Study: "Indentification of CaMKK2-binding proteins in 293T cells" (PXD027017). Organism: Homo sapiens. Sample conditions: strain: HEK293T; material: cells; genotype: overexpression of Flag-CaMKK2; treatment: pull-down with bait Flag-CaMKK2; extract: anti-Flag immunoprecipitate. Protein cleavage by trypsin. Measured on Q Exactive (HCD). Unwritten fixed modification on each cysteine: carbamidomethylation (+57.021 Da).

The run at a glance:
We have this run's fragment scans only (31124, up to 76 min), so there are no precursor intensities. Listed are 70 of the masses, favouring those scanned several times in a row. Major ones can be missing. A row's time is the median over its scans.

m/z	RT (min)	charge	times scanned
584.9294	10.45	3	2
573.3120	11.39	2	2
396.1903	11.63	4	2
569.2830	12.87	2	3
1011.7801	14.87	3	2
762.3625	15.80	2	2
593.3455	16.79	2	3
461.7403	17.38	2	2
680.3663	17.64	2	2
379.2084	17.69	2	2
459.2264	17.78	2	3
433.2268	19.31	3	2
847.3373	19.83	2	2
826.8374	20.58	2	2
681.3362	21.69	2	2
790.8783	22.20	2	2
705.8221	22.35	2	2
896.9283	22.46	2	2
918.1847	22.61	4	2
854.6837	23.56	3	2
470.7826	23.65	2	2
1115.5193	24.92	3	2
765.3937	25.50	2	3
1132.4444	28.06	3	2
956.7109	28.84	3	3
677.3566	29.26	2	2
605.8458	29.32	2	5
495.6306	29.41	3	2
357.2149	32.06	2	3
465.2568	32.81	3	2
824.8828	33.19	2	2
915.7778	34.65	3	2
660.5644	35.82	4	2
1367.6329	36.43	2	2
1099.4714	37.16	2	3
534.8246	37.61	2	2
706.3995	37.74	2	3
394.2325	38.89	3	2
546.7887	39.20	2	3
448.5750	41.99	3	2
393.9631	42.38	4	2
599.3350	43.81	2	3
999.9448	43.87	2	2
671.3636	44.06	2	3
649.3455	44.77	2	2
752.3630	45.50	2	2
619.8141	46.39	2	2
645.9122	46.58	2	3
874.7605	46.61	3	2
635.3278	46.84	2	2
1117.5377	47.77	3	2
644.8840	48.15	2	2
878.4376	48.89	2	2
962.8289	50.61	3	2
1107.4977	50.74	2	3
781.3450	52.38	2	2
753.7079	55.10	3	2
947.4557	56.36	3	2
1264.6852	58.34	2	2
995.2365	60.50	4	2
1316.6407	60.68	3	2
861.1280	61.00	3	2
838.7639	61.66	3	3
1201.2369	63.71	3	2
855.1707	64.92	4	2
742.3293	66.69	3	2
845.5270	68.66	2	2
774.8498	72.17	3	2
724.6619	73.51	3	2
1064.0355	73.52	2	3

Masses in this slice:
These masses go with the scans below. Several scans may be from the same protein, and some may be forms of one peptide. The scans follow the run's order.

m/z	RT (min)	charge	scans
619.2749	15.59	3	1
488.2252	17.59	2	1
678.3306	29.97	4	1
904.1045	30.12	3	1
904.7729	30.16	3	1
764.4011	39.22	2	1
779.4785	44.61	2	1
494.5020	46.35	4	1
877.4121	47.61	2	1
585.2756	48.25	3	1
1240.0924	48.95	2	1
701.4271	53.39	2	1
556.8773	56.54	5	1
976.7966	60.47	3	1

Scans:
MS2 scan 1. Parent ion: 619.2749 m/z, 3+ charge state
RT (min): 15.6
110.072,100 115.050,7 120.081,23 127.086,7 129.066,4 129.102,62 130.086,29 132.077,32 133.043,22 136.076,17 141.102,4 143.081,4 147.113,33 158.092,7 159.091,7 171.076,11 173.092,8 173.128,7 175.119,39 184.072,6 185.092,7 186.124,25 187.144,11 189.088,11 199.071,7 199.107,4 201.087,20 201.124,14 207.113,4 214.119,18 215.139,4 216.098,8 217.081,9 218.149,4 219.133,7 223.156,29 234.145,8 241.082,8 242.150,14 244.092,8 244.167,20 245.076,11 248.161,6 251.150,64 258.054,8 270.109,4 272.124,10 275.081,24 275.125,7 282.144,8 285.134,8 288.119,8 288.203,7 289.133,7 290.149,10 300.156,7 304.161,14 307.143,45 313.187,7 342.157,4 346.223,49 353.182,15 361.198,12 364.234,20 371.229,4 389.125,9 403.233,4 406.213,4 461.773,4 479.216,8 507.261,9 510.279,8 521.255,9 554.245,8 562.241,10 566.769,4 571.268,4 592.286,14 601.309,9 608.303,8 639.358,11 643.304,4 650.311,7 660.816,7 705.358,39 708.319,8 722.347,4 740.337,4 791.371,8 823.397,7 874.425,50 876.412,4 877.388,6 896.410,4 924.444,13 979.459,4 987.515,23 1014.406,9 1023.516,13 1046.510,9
Matched peaks: 147.113: y1 +K, 307.143: y2 +C, 406.213: y3 +V, 507.261: y4 +T, 608.303: y5 +T, 705.358: y6 +P, 353.182: y6++, 1046.510: y9 +GFH, 592.286: y10++ +H, 660.816: y11++ +H, 791.371: y13++ +NF, 275.081: b2 +NC, 389.125: b3 +N, 1014.406: b8, 129.102: y1-H2O, 130.086: y1-NH3, 289.133: y2-H2O, 258.054: b2-NH3, 282.144: internal-PTT-H2O, 300.156: internal-PTT, 342.157: internal-HGF, 479.216: internal-FHHG, 110.072: immonium H, 120.081: immonium F, 133.043: immonium C(cam)
Call: NCNFHHGFHPTTVCK
Reliability: 0.99
From: Mothers against decapentaplegic homolog 5 (SMAD5, Q99717)
Likely interfering peptide: HLIPAANTGESK (2+, m/z 619.33): 234.145: y2, 251.150: b2, 364.234: b3, 521.255: y5, 874.425: y9, 987.515: y10

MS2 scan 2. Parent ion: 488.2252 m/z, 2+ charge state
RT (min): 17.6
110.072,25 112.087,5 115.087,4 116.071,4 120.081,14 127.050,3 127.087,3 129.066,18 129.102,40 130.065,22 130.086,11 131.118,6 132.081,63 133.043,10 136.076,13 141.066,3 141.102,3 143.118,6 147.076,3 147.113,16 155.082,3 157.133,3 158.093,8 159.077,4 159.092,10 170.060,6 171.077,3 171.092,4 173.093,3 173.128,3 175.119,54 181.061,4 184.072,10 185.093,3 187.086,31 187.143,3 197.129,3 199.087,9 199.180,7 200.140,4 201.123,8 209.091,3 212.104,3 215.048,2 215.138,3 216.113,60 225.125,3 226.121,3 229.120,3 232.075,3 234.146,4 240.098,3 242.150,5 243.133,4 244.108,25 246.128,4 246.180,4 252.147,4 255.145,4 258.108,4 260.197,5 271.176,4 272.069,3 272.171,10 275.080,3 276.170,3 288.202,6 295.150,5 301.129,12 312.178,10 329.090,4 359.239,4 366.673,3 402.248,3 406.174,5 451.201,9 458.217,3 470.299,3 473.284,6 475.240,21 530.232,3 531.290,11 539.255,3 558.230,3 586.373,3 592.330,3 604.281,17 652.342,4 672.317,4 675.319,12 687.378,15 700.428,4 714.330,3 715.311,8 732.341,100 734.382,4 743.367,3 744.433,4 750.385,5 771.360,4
Matched peaks: 175.119: y1 +R, 312.178: y2 +H, 475.240: y3 +Y, 604.281: y4 +E, 675.319: y5 +A, 732.341: y6 +G, 366.673: y6++, 244.108: b2 +GW, 301.129: b3 +G, 158.093: y1-NH3, 295.150: y2-NH3, 458.217: y3-NH3, 714.330: y6-H2O, 715.311: y6-NH3, 451.201: y7-NH3++, 216.113: a2, 129.066: internal-GA, 240.098: internal-GAE-H2O, 258.108: internal-GAE, 110.072: immonium H, 112.087: immonium R-NH3, 136.076: immonium Y, 159.092: immonium W
Call: GWGAEYHR
Reliability: 0.99
From: Mothers against decapentaplegic homolog 5 (SMAD5, Q99717) (or a close relative)

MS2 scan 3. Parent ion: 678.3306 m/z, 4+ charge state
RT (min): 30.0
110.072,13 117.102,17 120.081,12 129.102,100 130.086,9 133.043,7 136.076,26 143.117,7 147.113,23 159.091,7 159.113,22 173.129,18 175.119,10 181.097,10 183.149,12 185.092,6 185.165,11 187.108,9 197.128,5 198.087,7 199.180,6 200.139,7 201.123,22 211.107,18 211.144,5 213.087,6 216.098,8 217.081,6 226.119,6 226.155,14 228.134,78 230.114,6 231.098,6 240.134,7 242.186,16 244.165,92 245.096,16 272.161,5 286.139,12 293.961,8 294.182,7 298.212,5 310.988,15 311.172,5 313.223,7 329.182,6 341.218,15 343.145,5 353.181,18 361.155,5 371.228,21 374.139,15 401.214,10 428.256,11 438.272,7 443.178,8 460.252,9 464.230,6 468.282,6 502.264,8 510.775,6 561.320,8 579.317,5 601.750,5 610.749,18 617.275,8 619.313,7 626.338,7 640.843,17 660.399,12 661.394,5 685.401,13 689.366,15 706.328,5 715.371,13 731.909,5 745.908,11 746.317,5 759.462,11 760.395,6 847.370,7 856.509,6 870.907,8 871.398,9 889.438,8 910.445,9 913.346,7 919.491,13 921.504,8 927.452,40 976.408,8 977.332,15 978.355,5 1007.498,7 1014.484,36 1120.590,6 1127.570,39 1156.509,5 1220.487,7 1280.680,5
Matched peaks: 147.113: y1 +K, 244.165: y2 +P, 617.275: y5 +EED, 746.317: y6 +E, 847.370: y7 +T, 976.408: y8 +E, 1220.487: y10 +PM[Oxidation], 610.749: y10++, 242.186: b2 +IK, 371.228: b3 +E, 468.282: b4 +P, 1280.680: b11, 640.843: b11++, 689.366: b12++ +P, 745.908: b13++ +L, 129.102: y1-H2O, 130.086: y1-NH3, 226.155: y2-H2O, 601.750: y10-H2O++, 374.139: internal-PM[Oxidation]E, 443.178: internal-EPSE
Call: IKEPIKEPSEEPLPM[Oxidation]ETEEEDPK
Reliability: 0.99
From: Transcription elongation regulator 1 (TCERG1, O14776)

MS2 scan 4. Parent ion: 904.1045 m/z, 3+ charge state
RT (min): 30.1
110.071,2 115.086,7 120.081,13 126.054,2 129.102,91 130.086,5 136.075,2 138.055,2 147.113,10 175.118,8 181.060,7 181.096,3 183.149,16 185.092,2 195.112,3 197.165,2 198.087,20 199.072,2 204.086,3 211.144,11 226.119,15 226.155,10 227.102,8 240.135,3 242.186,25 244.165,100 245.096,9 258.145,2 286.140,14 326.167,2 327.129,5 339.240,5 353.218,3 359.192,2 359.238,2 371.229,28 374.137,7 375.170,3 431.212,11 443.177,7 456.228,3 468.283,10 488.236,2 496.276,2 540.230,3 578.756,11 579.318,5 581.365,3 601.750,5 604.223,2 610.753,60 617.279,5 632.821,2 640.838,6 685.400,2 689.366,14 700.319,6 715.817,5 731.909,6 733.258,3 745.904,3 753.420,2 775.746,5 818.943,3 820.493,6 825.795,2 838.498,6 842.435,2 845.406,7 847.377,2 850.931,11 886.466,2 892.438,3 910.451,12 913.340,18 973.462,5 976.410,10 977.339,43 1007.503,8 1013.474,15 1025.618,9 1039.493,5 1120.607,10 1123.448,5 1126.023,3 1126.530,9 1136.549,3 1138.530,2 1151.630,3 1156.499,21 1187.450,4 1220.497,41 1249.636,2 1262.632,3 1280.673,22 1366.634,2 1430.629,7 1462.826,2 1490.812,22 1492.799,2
The same neutral mass as scan 3, in a different charge state and at about the same time. Shared peaks include scan 3's b12++, b13++, y1, y2, y5, y8, y10 and y10++.
Matched peaks: 147.113: y1 +K, 244.165: y2 +P, 359.192: y3 +D, 488.236: y4 +E, 617.279: y5 +E, 976.410: y8 +ETE, 1123.448: y9 +M[Oxidation], 1220.497: y10 +P, 610.753: y10++, 1430.629: y12 +PL, 715.817: y12++, 242.186: b2 +IK, 371.229: b3 +E, 468.283: b4 +P, 581.365: b5 +I, 838.498: b7 +KE, 1151.630: b10 +PSE, 1280.673: b11 +E, 640.838: b11++, 689.366: b12++ +P, 1490.812: b13 +L, 745.904: b13++, 129.102: y1-H2O, 130.086: y1-NH3, 226.155: y2-H2O, 1156.499: y10-CH4SO, 578.756: y10-CH4SO++, 601.750: y10-H2O++, 1366.634: y12-CH4SO, 353.218: b3-H2O, 820.493: b7-H2O, 183.149: internal-PI-CO, 185.092: internal-PS, 211.144: internal-PI, 227.102: internal-EP, 240.135: internal-KE-H2O, 245.096: internal-PM[Oxidation], 258.145: internal-KE, 339.240: internal-PIK, 374.137: internal-PM[Oxidation]E, 443.177: internal-EPSE, 540.230: internal-PSEEP, 604.223: internal-PM[Oxidation]ETE
Call: IKEPIKEPSEEPLPM[Oxidation]ETEEEDPK
Reliability: 0.99
From: Transcription elongation regulator 1 (TCERG1, O14776)

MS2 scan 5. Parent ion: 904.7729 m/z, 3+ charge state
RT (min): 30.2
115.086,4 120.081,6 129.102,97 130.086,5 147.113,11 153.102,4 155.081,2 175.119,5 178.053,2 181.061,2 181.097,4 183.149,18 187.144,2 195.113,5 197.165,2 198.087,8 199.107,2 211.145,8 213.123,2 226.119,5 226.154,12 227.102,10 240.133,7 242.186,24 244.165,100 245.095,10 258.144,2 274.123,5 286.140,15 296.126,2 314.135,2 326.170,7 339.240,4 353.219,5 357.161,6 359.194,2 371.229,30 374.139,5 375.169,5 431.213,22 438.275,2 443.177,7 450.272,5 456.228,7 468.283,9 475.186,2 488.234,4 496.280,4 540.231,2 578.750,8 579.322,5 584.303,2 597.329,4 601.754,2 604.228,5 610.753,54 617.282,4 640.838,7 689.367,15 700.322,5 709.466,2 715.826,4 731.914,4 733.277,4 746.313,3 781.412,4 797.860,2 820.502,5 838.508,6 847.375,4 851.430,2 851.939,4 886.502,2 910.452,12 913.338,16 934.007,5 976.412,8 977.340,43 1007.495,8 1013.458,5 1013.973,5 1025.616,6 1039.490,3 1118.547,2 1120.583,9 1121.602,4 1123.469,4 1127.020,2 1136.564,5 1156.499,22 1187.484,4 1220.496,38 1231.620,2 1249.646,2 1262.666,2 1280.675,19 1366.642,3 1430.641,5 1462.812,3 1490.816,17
Matched peaks: 147.113: y1 +K, 244.165: y2 +P, 359.194: y3 +D, 488.234: y4 +E, 617.282: y5 +E, 746.313: y6 +E, 847.375: y7 +T, 976.412: y8 +E, 1220.496: y10 +PM[Oxidation], 610.753: y10++, 1430.641: y12 +PL, 715.826: y12++, 242.186: b2 +IK, 371.229: b3 +E, 468.283: b4 +P, 709.466: b6 +IK, 838.508: b7 +E, 1280.675: b11, 640.838: b11++, 689.367: b12++ +P, 1490.816: b13 +L, 129.102: y1-H2O, 130.086: y1-NH3, 226.154: y2-H2O, 1156.499: y10-CH4SO, 578.750: y10-CH4SO++, 601.754: y10-H2O++, 1366.642: y12-CH4SO, 353.219: b3-H2O, 450.272: b4-H2O, 820.502: b7-H2O, 1262.666: b11-H2O, 1462.812: a13, 183.149: internal-PI-CO, 199.107: internal-EP-CO, 211.145: internal-PI, 227.102: internal-EP, 240.133: internal-KE-H2O, 245.095: internal-PM[Oxidation], 258.144: internal-KE, 296.126: internal-EPS-H2O, 314.135: internal-EPS, 339.240: internal-PIK, 374.139: internal-PM[Oxidation]E, 443.177: internal-EPSE, 475.186: internal-PM[Oxidation]ET, 540.231: internal-PSEEP, 604.228: internal-PM[Oxidation]ETE, 733.277: internal-PM[Oxidation]ETEE
Call: IKEPIKEPSEEPLPM[Oxidation]ETEEEDPK with an M+2 precursor
Reliability: 0.99
From: Transcription elongation regulator 1 (TCERG1, O14776)

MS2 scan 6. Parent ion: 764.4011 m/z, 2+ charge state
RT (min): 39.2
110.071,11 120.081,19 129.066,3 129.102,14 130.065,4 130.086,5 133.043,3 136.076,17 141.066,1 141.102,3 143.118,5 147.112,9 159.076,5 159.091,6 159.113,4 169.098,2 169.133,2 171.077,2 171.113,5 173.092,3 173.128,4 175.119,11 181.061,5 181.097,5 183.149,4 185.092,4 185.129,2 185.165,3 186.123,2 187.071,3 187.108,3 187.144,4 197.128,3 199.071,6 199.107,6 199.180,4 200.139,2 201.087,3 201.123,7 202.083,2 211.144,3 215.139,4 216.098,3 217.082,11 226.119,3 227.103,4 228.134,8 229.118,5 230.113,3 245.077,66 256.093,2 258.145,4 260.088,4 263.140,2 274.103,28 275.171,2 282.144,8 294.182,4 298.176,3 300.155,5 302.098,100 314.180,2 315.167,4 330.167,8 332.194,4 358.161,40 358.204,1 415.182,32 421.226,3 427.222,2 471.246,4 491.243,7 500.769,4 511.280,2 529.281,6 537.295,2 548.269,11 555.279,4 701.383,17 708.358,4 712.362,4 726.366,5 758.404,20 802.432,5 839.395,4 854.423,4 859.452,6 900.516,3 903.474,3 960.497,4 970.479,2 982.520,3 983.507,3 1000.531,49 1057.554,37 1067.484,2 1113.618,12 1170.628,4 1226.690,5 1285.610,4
Matched peaks: 147.112: y1 +K, 1057.554: y9, 529.281: y9++, 1170.628: y10 +I, 229.118: b2 +DL, 358.161: b3 +E, 471.246: b4 +I, 129.102: y1-H2O, 130.086: y1-NH3, 201.123: a2, 330.167: a3, 136.076: immonium Y
Call: DLEILSIM[Oxidation]LYSSK
Reliability: 0.75
Runners-up: none of these - 0.25
From: Zinc finger ZZ-type and EF-hand domain-containing protein 1 (ZZEF1, O43149), if the peptide is right

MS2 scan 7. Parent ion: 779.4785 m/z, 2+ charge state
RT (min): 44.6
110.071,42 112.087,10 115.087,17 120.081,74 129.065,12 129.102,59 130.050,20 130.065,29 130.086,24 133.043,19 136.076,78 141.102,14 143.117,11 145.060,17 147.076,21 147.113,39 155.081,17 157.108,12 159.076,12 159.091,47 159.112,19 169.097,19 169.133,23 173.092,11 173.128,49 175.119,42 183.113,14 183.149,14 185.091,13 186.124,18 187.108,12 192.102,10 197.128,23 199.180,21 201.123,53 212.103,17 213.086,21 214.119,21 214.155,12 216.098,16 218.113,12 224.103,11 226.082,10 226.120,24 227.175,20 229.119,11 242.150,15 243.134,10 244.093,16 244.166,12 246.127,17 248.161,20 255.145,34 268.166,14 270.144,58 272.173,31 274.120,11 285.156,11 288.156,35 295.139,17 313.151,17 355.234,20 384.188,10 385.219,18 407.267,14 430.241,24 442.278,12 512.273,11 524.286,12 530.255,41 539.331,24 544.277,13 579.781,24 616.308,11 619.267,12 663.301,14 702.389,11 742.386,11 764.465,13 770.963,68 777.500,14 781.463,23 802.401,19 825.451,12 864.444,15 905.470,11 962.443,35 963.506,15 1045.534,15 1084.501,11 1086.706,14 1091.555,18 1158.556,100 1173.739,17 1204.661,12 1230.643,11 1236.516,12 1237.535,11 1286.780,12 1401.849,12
Matched peaks: 175.119: y1 +R, 272.173: y2 +P, 777.500: y7, 1086.706: y10 +PVL, 1173.739: y11 +S, 1401.849: y13 +VE, 385.219: b3 +RVE, 781.463: b7, 1286.780: b12, 157.108: y1-H2O, 255.145: y2-NH3, 770.963: precursor-NH3++, 112.087: immonium R-NH3
Call: RVESPVLPPVLVPR
Reliability: 0.90
From: Mothers against decapentaplegic homolog 5 (SMAD5, Q99717) (or a close relative)
Likely interfering peptide: SLSLPVCSVADSAPR (2+, m/z 779.90): 201.123: b2, 288.156: b3, 430.241: y4, 616.308: y6, 802.401: y8, 962.443: y9, 1158.556: y11

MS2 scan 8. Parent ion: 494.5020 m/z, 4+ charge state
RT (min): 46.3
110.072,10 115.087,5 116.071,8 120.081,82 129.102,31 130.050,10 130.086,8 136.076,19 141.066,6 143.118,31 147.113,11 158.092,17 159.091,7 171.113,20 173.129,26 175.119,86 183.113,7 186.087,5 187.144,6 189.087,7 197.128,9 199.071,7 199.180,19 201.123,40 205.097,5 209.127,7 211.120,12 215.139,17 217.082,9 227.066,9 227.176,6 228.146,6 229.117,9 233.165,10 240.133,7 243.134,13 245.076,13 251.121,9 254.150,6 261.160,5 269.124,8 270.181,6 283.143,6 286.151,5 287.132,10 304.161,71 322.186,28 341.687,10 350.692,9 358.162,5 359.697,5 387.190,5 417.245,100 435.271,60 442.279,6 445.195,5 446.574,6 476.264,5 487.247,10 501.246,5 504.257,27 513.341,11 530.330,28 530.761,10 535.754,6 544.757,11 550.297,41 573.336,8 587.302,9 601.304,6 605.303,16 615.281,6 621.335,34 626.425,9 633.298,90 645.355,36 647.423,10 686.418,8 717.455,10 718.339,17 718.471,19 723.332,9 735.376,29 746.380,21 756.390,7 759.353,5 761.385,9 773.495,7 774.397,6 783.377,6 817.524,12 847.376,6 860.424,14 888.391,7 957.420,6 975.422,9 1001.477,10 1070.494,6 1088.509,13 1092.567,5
Matched peaks: 175.119: y1 +R, 304.161: y2 +E, 417.245: y3 +I, 209.127: y3++, 530.330: y4 +L, 645.355: y5 +D, 774.397: y6 +E, 387.190: b3 +KEE, 759.353: b6 +KED, 888.391: b7 +E, 1001.477: b8 +I, 501.246: b8++, 1088.509: b9 +S, 544.757: b9++, 601.304: b10++ +L, 723.332: b12++ +ED, 158.092: y1-NH3, 286.151: y2-H2O, 287.132: y2-NH3, 756.390: y6-H2O, 240.133: b2-H2O, 1070.494: b9-H2O, 535.754: b9-H2O++, 358.162: internal-DEI, 445.195: internal-DEIS
Call: KEEKEDEISLEDLIER
Reliability: 0.99
From: Zinc finger CCCH domain-containing protein 15 (ZC3H15, Q8WU90)

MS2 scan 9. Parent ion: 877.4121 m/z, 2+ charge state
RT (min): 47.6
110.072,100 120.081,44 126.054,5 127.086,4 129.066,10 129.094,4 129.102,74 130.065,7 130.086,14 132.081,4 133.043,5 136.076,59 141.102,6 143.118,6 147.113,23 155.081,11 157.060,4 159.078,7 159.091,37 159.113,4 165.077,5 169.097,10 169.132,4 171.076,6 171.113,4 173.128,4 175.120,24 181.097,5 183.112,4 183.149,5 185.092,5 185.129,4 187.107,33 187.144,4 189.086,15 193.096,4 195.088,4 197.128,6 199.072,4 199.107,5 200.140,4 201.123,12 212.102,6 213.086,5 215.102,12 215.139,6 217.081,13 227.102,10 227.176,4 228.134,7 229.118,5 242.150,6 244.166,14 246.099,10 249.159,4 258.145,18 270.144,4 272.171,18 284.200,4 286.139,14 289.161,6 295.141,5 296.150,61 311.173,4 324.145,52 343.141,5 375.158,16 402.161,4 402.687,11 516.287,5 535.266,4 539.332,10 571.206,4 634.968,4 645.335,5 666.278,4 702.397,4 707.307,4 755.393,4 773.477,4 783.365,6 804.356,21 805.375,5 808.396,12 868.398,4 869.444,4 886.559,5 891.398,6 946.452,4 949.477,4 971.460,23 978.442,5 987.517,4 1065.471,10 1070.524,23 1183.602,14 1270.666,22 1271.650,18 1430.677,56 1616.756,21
Matched peaks: 175.120: y1 +R, 289.161: y2 +N, 516.287: y4 +LN, 645.335: y5 +E, 808.396: y6 +Y, 971.460: y7 +Y, 1070.524: y8 +V, 1183.602: y9 +I, 1270.666: y10 +S, 1430.677: y11 +C, 1616.756: y12 +W, 324.145: b2 +HW, 571.206: b4 +CS, 783.365: b6 +IV, 666.278: b5-H2O, 296.150: a2, 868.398: precursor-H2O++, 173.128: internal-SI-CO, 183.112: internal-SI-H2O, 200.140: internal-LN-CO, 201.123: internal-SI, 228.134: internal-LN, 110.072: immonium H, 133.043: immonium C(cam), 136.076: immonium Y, 159.091: immonium W
Call: HWCSIVYYELNNR
Reliability: 0.99
From: Mothers against decapentaplegic homolog 5 (SMAD5, Q99717) (or a close relative)

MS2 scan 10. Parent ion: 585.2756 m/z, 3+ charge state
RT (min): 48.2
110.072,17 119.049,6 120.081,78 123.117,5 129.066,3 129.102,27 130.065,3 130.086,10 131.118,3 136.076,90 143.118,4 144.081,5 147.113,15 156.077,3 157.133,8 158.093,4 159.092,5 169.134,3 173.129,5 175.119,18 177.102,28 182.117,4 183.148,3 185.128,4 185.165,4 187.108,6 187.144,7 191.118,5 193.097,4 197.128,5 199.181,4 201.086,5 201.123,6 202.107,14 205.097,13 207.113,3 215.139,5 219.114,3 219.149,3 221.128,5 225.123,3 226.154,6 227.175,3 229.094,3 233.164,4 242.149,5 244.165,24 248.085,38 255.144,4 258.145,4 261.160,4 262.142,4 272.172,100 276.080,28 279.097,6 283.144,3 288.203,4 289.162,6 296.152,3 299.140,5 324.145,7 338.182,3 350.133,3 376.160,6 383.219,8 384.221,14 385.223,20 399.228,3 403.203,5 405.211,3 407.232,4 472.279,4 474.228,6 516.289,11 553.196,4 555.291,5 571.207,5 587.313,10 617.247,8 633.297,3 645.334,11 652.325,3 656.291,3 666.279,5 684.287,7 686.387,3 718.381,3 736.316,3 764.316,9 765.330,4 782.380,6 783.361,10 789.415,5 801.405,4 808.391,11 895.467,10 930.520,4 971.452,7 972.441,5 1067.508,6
The same neutral mass as scan 9, at another charge. The peaks in common include scan 9's b4, b6, y1, y2, y4, y5, y6 and y7.
Matched peaks: 175.119: y1 +R, 289.162: y2 +N, 403.203: y3 +N, 202.107: y3++, 516.289: y4 +L, 645.334: y5 +E, 808.391: y6 +Y, 971.452: y7 +Y, 324.145: b2 +HW, 571.207: b4 +CS, 684.287: b5 +I, 783.361: b6 +V, 158.093: y1-NH3, 553.196: b4-H2O, 666.279: b5-H2O, 296.152: a2, 110.072: immonium H, 136.076: immonium Y, 159.092: immonium W
Call: HWCSIVYYELNNR
Reliability: 0.99
From: Mothers against decapentaplegic homolog 5 (SMAD5, Q99717) (or a close relative)

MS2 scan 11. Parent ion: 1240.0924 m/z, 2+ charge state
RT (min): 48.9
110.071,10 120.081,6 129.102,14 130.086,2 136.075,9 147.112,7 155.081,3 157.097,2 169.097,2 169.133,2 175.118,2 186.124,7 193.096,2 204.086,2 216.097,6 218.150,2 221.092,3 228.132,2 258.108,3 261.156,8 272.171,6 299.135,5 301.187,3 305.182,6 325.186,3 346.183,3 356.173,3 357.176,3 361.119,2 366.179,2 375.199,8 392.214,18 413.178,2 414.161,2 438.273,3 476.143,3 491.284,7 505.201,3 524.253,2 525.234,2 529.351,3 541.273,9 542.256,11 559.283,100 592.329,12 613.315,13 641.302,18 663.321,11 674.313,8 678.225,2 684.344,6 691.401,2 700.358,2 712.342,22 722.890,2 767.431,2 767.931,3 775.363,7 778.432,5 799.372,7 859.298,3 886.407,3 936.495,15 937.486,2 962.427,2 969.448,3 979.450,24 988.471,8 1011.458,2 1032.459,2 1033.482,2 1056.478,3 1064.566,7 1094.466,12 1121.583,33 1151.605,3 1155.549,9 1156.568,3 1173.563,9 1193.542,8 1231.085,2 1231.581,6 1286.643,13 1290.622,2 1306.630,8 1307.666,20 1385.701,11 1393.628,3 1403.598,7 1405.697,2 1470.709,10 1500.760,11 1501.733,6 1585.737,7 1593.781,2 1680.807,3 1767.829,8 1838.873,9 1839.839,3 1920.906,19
Matched peaks: 147.112: y1 +K, 261.156: y2 +N, 375.199: y3 +N, 559.283: y5 +PS, 674.313: y6 +D, 775.363: y7 +T, 979.450: y9 +GF, 1094.466: y10 +D, 1193.542: y11 +V, 1306.630: y12 +L, 1405.697: y13 +V, 1593.781: y15 +TS, 1680.807: y16 +S, 1767.829: y17 +S, 1838.873: y18 +A, 988.471: y19++ +H, 157.097: b2 +VG, 357.176: b4 +EA, 641.302: b6 +FH, 712.342: b7 +A, 799.372: b8 +S, 886.407: b9 +S, 1173.563: b12 +TSV, 1286.643: b13 +L, 1385.701: b14 +V, 1500.760: b15 +D, 1920.906: b19, 130.086: y1-NH3, 541.273: y5-H2O, 542.256: y5-NH3, 962.427: y9-NH3, 969.448: b10-H2O, 1056.478: b11-H2O, 1155.549: b12-H2O, 684.344: b14-H2O++, 129.102: a2, 1231.085: precursor-H2O++, 1231.581: precursor-NH3++, 258.108: internal-GEA, 299.135: internal-PSN, 356.173: internal-AFH, 413.178: internal-PSNN, 414.161: internal-DPSN, 110.071: immonium H, 120.081: immonium F
Call: VGEAFHASSTSVLVDGFTDPSNNK
Reliability: 0.99
From: Mothers against decapentaplegic homolog 5 (SMAD5, Q99717) (or a close relative)

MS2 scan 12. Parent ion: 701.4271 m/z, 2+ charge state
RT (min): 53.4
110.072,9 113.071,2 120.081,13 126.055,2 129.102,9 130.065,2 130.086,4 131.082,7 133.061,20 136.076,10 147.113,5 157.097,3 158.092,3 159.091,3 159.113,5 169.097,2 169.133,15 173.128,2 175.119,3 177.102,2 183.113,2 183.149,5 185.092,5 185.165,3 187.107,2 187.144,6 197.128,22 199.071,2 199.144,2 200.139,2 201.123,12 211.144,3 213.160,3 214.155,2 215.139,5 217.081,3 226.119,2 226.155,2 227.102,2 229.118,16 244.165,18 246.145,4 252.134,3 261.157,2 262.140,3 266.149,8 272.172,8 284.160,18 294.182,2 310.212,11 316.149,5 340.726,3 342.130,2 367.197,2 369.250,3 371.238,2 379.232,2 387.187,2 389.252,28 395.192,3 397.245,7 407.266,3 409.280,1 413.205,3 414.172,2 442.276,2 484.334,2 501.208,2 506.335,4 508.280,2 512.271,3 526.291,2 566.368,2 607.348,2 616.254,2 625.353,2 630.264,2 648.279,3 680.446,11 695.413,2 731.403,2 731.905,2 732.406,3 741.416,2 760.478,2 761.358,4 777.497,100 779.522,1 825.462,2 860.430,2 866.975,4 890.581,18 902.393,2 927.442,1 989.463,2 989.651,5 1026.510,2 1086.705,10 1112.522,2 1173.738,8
Against scan 7, the neutral mass is about 156.10 Da lighter. Shared peaks include that scan's y1, y2, y7, y10 and y11. Shifted by that mass: scan 7's b3 to 229.118 (b2 here), b7 to 625.353 (b6 here).
Matched peaks: 175.119: y1 +R, 272.172: y2 +P, 371.238: y3 +V, 680.446: y6 +PVL, 340.726: y6++, 777.497: y7 +P, 389.252: y7++, 890.581: y8 +L, 989.651: y9 +V, 1086.705: y10 +P, 1173.738: y11 +S, 229.118: b2 +VE, 316.149: b3 +S, 413.205: b4 +P, 512.271: b5 +V, 625.353: b6 +L, 158.092: y1-NH3, 566.368: y5-NH3, 760.478: y7-NH3, 395.192: b4-H2O, 607.348: b6-H2O, 201.123: a2, 157.097: internal-SP-CO, 169.133: internal-PV-CO, 183.149: internal-LP-CO, 185.092: internal-SP, 185.165: internal-VL-CO, 197.128: internal-PV, 199.071: internal-ES-H2O, 211.144: internal-LP, 213.160: internal-VL, 217.081: internal-ES, 266.149: internal-SPV-H2O, 284.160: internal-SPV, 294.182: internal-PPV, 310.212: internal-PVL, 397.245: internal-SPVL, 407.266: internal-PVLP, 409.280: internal-PVLV, 506.335: internal-PPVLV
Call: VESPVLPPVLVPR
Reliability: 0.99
From: Mothers against decapentaplegic homolog 5 (SMAD5, Q99717) (or a close relative)

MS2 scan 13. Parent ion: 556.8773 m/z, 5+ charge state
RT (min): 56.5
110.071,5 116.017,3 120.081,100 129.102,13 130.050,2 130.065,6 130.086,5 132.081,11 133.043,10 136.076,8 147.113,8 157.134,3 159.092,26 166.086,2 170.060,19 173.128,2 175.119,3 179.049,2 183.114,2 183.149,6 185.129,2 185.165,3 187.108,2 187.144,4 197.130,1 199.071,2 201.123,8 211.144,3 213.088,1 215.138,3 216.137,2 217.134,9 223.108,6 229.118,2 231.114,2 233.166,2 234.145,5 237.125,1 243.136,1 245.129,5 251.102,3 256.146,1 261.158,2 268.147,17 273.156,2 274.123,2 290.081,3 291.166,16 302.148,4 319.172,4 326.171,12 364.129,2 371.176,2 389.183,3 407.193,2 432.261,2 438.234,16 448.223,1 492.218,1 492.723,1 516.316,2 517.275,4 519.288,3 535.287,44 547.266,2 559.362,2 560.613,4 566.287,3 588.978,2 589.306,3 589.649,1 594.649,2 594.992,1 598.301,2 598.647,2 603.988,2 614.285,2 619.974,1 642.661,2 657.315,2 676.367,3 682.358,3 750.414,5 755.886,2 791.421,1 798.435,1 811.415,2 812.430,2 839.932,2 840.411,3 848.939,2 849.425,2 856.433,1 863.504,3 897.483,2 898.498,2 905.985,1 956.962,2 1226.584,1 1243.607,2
Matched peaks: 147.113: y1 +K, 234.145: y2 +S, 291.166: y3 +G, 438.234: y4 +F, 535.287: y5 +P, 268.147: y5++, 682.358: y6 +F, 791.421: b13++, 566.287: b14+++ +D, 603.988: b15+++ +I, 657.315: b16+++ +C, 129.102: y1-H2O, 130.086: y1-NH3, 216.137: y2-H2O, 273.156: y3-H2O, 517.275: y5-H2O, 492.723: b8-NH3++, 839.932: b14-H2O++, 840.411: b14-NH3++, 256.146: a2, 371.176: a3, 183.149: internal-PL-CO, 201.123: internal-DL-CO, 211.144: internal-PL, 213.088: internal-PD, 215.138: internal-EL-CO, 217.134: internal-FP-CO, 229.118: internal-DL, 243.136: internal-EL, 245.129: internal-FP, 274.123: internal-IC, 290.081: internal-CE, 302.148: internal-PFG, 326.171: internal-PDL, 389.183: internal-PFGS, 110.071: immonium H, 120.081: immonium F, 133.043: immonium C(cam), 159.092: immonium W
Call: WPDLQSHHELKPLDICEFPFGSK
Reliability: 0.99
From: Mothers against decapentaplegic homolog 5 (SMAD5, Q99717)

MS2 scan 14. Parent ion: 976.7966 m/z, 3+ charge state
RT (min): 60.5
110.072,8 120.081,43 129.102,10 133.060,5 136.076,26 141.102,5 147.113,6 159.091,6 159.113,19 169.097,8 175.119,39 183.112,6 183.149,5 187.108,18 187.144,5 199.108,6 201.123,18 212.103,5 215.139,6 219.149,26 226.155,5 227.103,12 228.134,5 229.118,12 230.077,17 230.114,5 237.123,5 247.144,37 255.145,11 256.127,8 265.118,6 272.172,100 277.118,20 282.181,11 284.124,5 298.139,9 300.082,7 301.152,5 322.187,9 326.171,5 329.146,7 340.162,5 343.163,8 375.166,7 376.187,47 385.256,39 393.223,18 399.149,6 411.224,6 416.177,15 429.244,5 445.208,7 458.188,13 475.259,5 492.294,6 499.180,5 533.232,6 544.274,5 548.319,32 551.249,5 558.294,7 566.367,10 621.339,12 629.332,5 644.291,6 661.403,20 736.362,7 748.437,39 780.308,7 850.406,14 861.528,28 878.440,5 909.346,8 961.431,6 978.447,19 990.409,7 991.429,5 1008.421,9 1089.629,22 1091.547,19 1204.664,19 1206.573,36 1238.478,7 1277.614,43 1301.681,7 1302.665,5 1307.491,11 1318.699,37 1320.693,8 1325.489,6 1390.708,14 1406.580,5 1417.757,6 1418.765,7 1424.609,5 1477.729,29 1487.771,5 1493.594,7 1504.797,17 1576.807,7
Matched peaks: 175.119: y1 +R, 272.172: y2 +P, 385.256: y3 +I, 548.319: y4 +Y, 661.403: y5 +L, 748.437: y6 +S, 861.528: y7 +L, 1089.629: y9 +ID, 1204.664: y10 +D, 1318.699: y11 +N, 1417.757: y12 +V, 1504.797: y13 +S, 265.118: b2 +YT, 551.249: b5 +QGT, 780.308: b8 +GGD, 909.346: b9 +E, 1008.421: b10 +V, 1238.478: b12 +DD, 255.145: y2-NH3, 1301.681: y11-NH3, 1487.771: y13-NH3, 375.166: b3-H2O, 533.232: b5-H2O, 990.409: b10-H2O, 1307.491: b13-H2O, 1406.580: b14-H2O, 1493.594: b15-H2O, 237.123: a2, 159.113: internal-SV-CO, 169.097: internal-SV-H2O, 183.112: internal-LS-H2O, 187.108: internal-SV, 201.123: internal-LS, 212.103: internal-TQ-H2O, 229.118: internal-EV, 230.077: internal-ND, 230.114: internal-TQ, 301.152: internal-SVN, 329.146: internal-VND, 343.163: internal-NDI, 416.177: internal-SVND, 458.188: internal-NDID, 136.076: immonium Y, 1418.765: y12 M+1
Call: YTQGTGGDEVDDSVSVNDIDLSLYIPR
Reliability: 0.99
From: Zinc finger CCCH domain-containing protein 15 (ZC3H15, Q8WU90)

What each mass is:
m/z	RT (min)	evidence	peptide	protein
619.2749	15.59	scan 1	NCNFHHGFHPTTVCK	SMAD5
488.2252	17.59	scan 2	GWGAEYHR	SMAD5 (or a close relative)
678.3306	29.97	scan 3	IKEPIKEPSEEPLPM[Oxidation]ETEEEDPK	TCERG1
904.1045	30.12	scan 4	IKEPIKEPSEEPLPM[Oxidation]ETEEEDPK	TCERG1
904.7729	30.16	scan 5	IKEPIKEPSEEPLPM[Oxidation]ETEEEDPK with an M+2 precursor	TCERG1
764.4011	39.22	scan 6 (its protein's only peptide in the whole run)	DLEILSIM[Oxidation]LYSSK (uncertain)	ZZEF1, if the peptide is right (rests on one peptide)
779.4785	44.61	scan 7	RVESPVLPPVLVPR	SMAD5 (or a close relative)
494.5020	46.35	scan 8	KEEKEDEISLEDLIER	ZC3H15
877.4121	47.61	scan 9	HWCSIVYYELNNR	SMAD5 (or a close relative)
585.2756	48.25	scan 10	HWCSIVYYELNNR	SMAD5 (or a close relative)
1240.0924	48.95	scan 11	VGEAFHASSTSVLVDGFTDPSNNK	SMAD5 (or a close relative)
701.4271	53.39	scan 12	VESPVLPPVLVPR	SMAD5 (or a close relative)
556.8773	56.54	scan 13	WPDLQSHHELKPLDICEFPFGSK	SMAD5
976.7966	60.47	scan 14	YTQGTGGDEVDDSVSVNDIDLSLYIPR	ZC3H15

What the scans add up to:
- Scans 1, 2, 7, 9, 10, 11, 12 and 13: 7 peptides of Mothers against decapentaplegic homolog 5 (SMAD5, Q99717). These scans cover residues 95-117, 130-143, 270-306, 359-373 and 419-426 of its 465 residues. 5 of the peptides could also come from a close relative.
- Scans 8 and 14: 2 peptides of Zinc finger CCCH domain-containing protein 15 (ZC3H15, Q8WU90). These scans cover residues 223-238 and 314-340 of its 426 residues.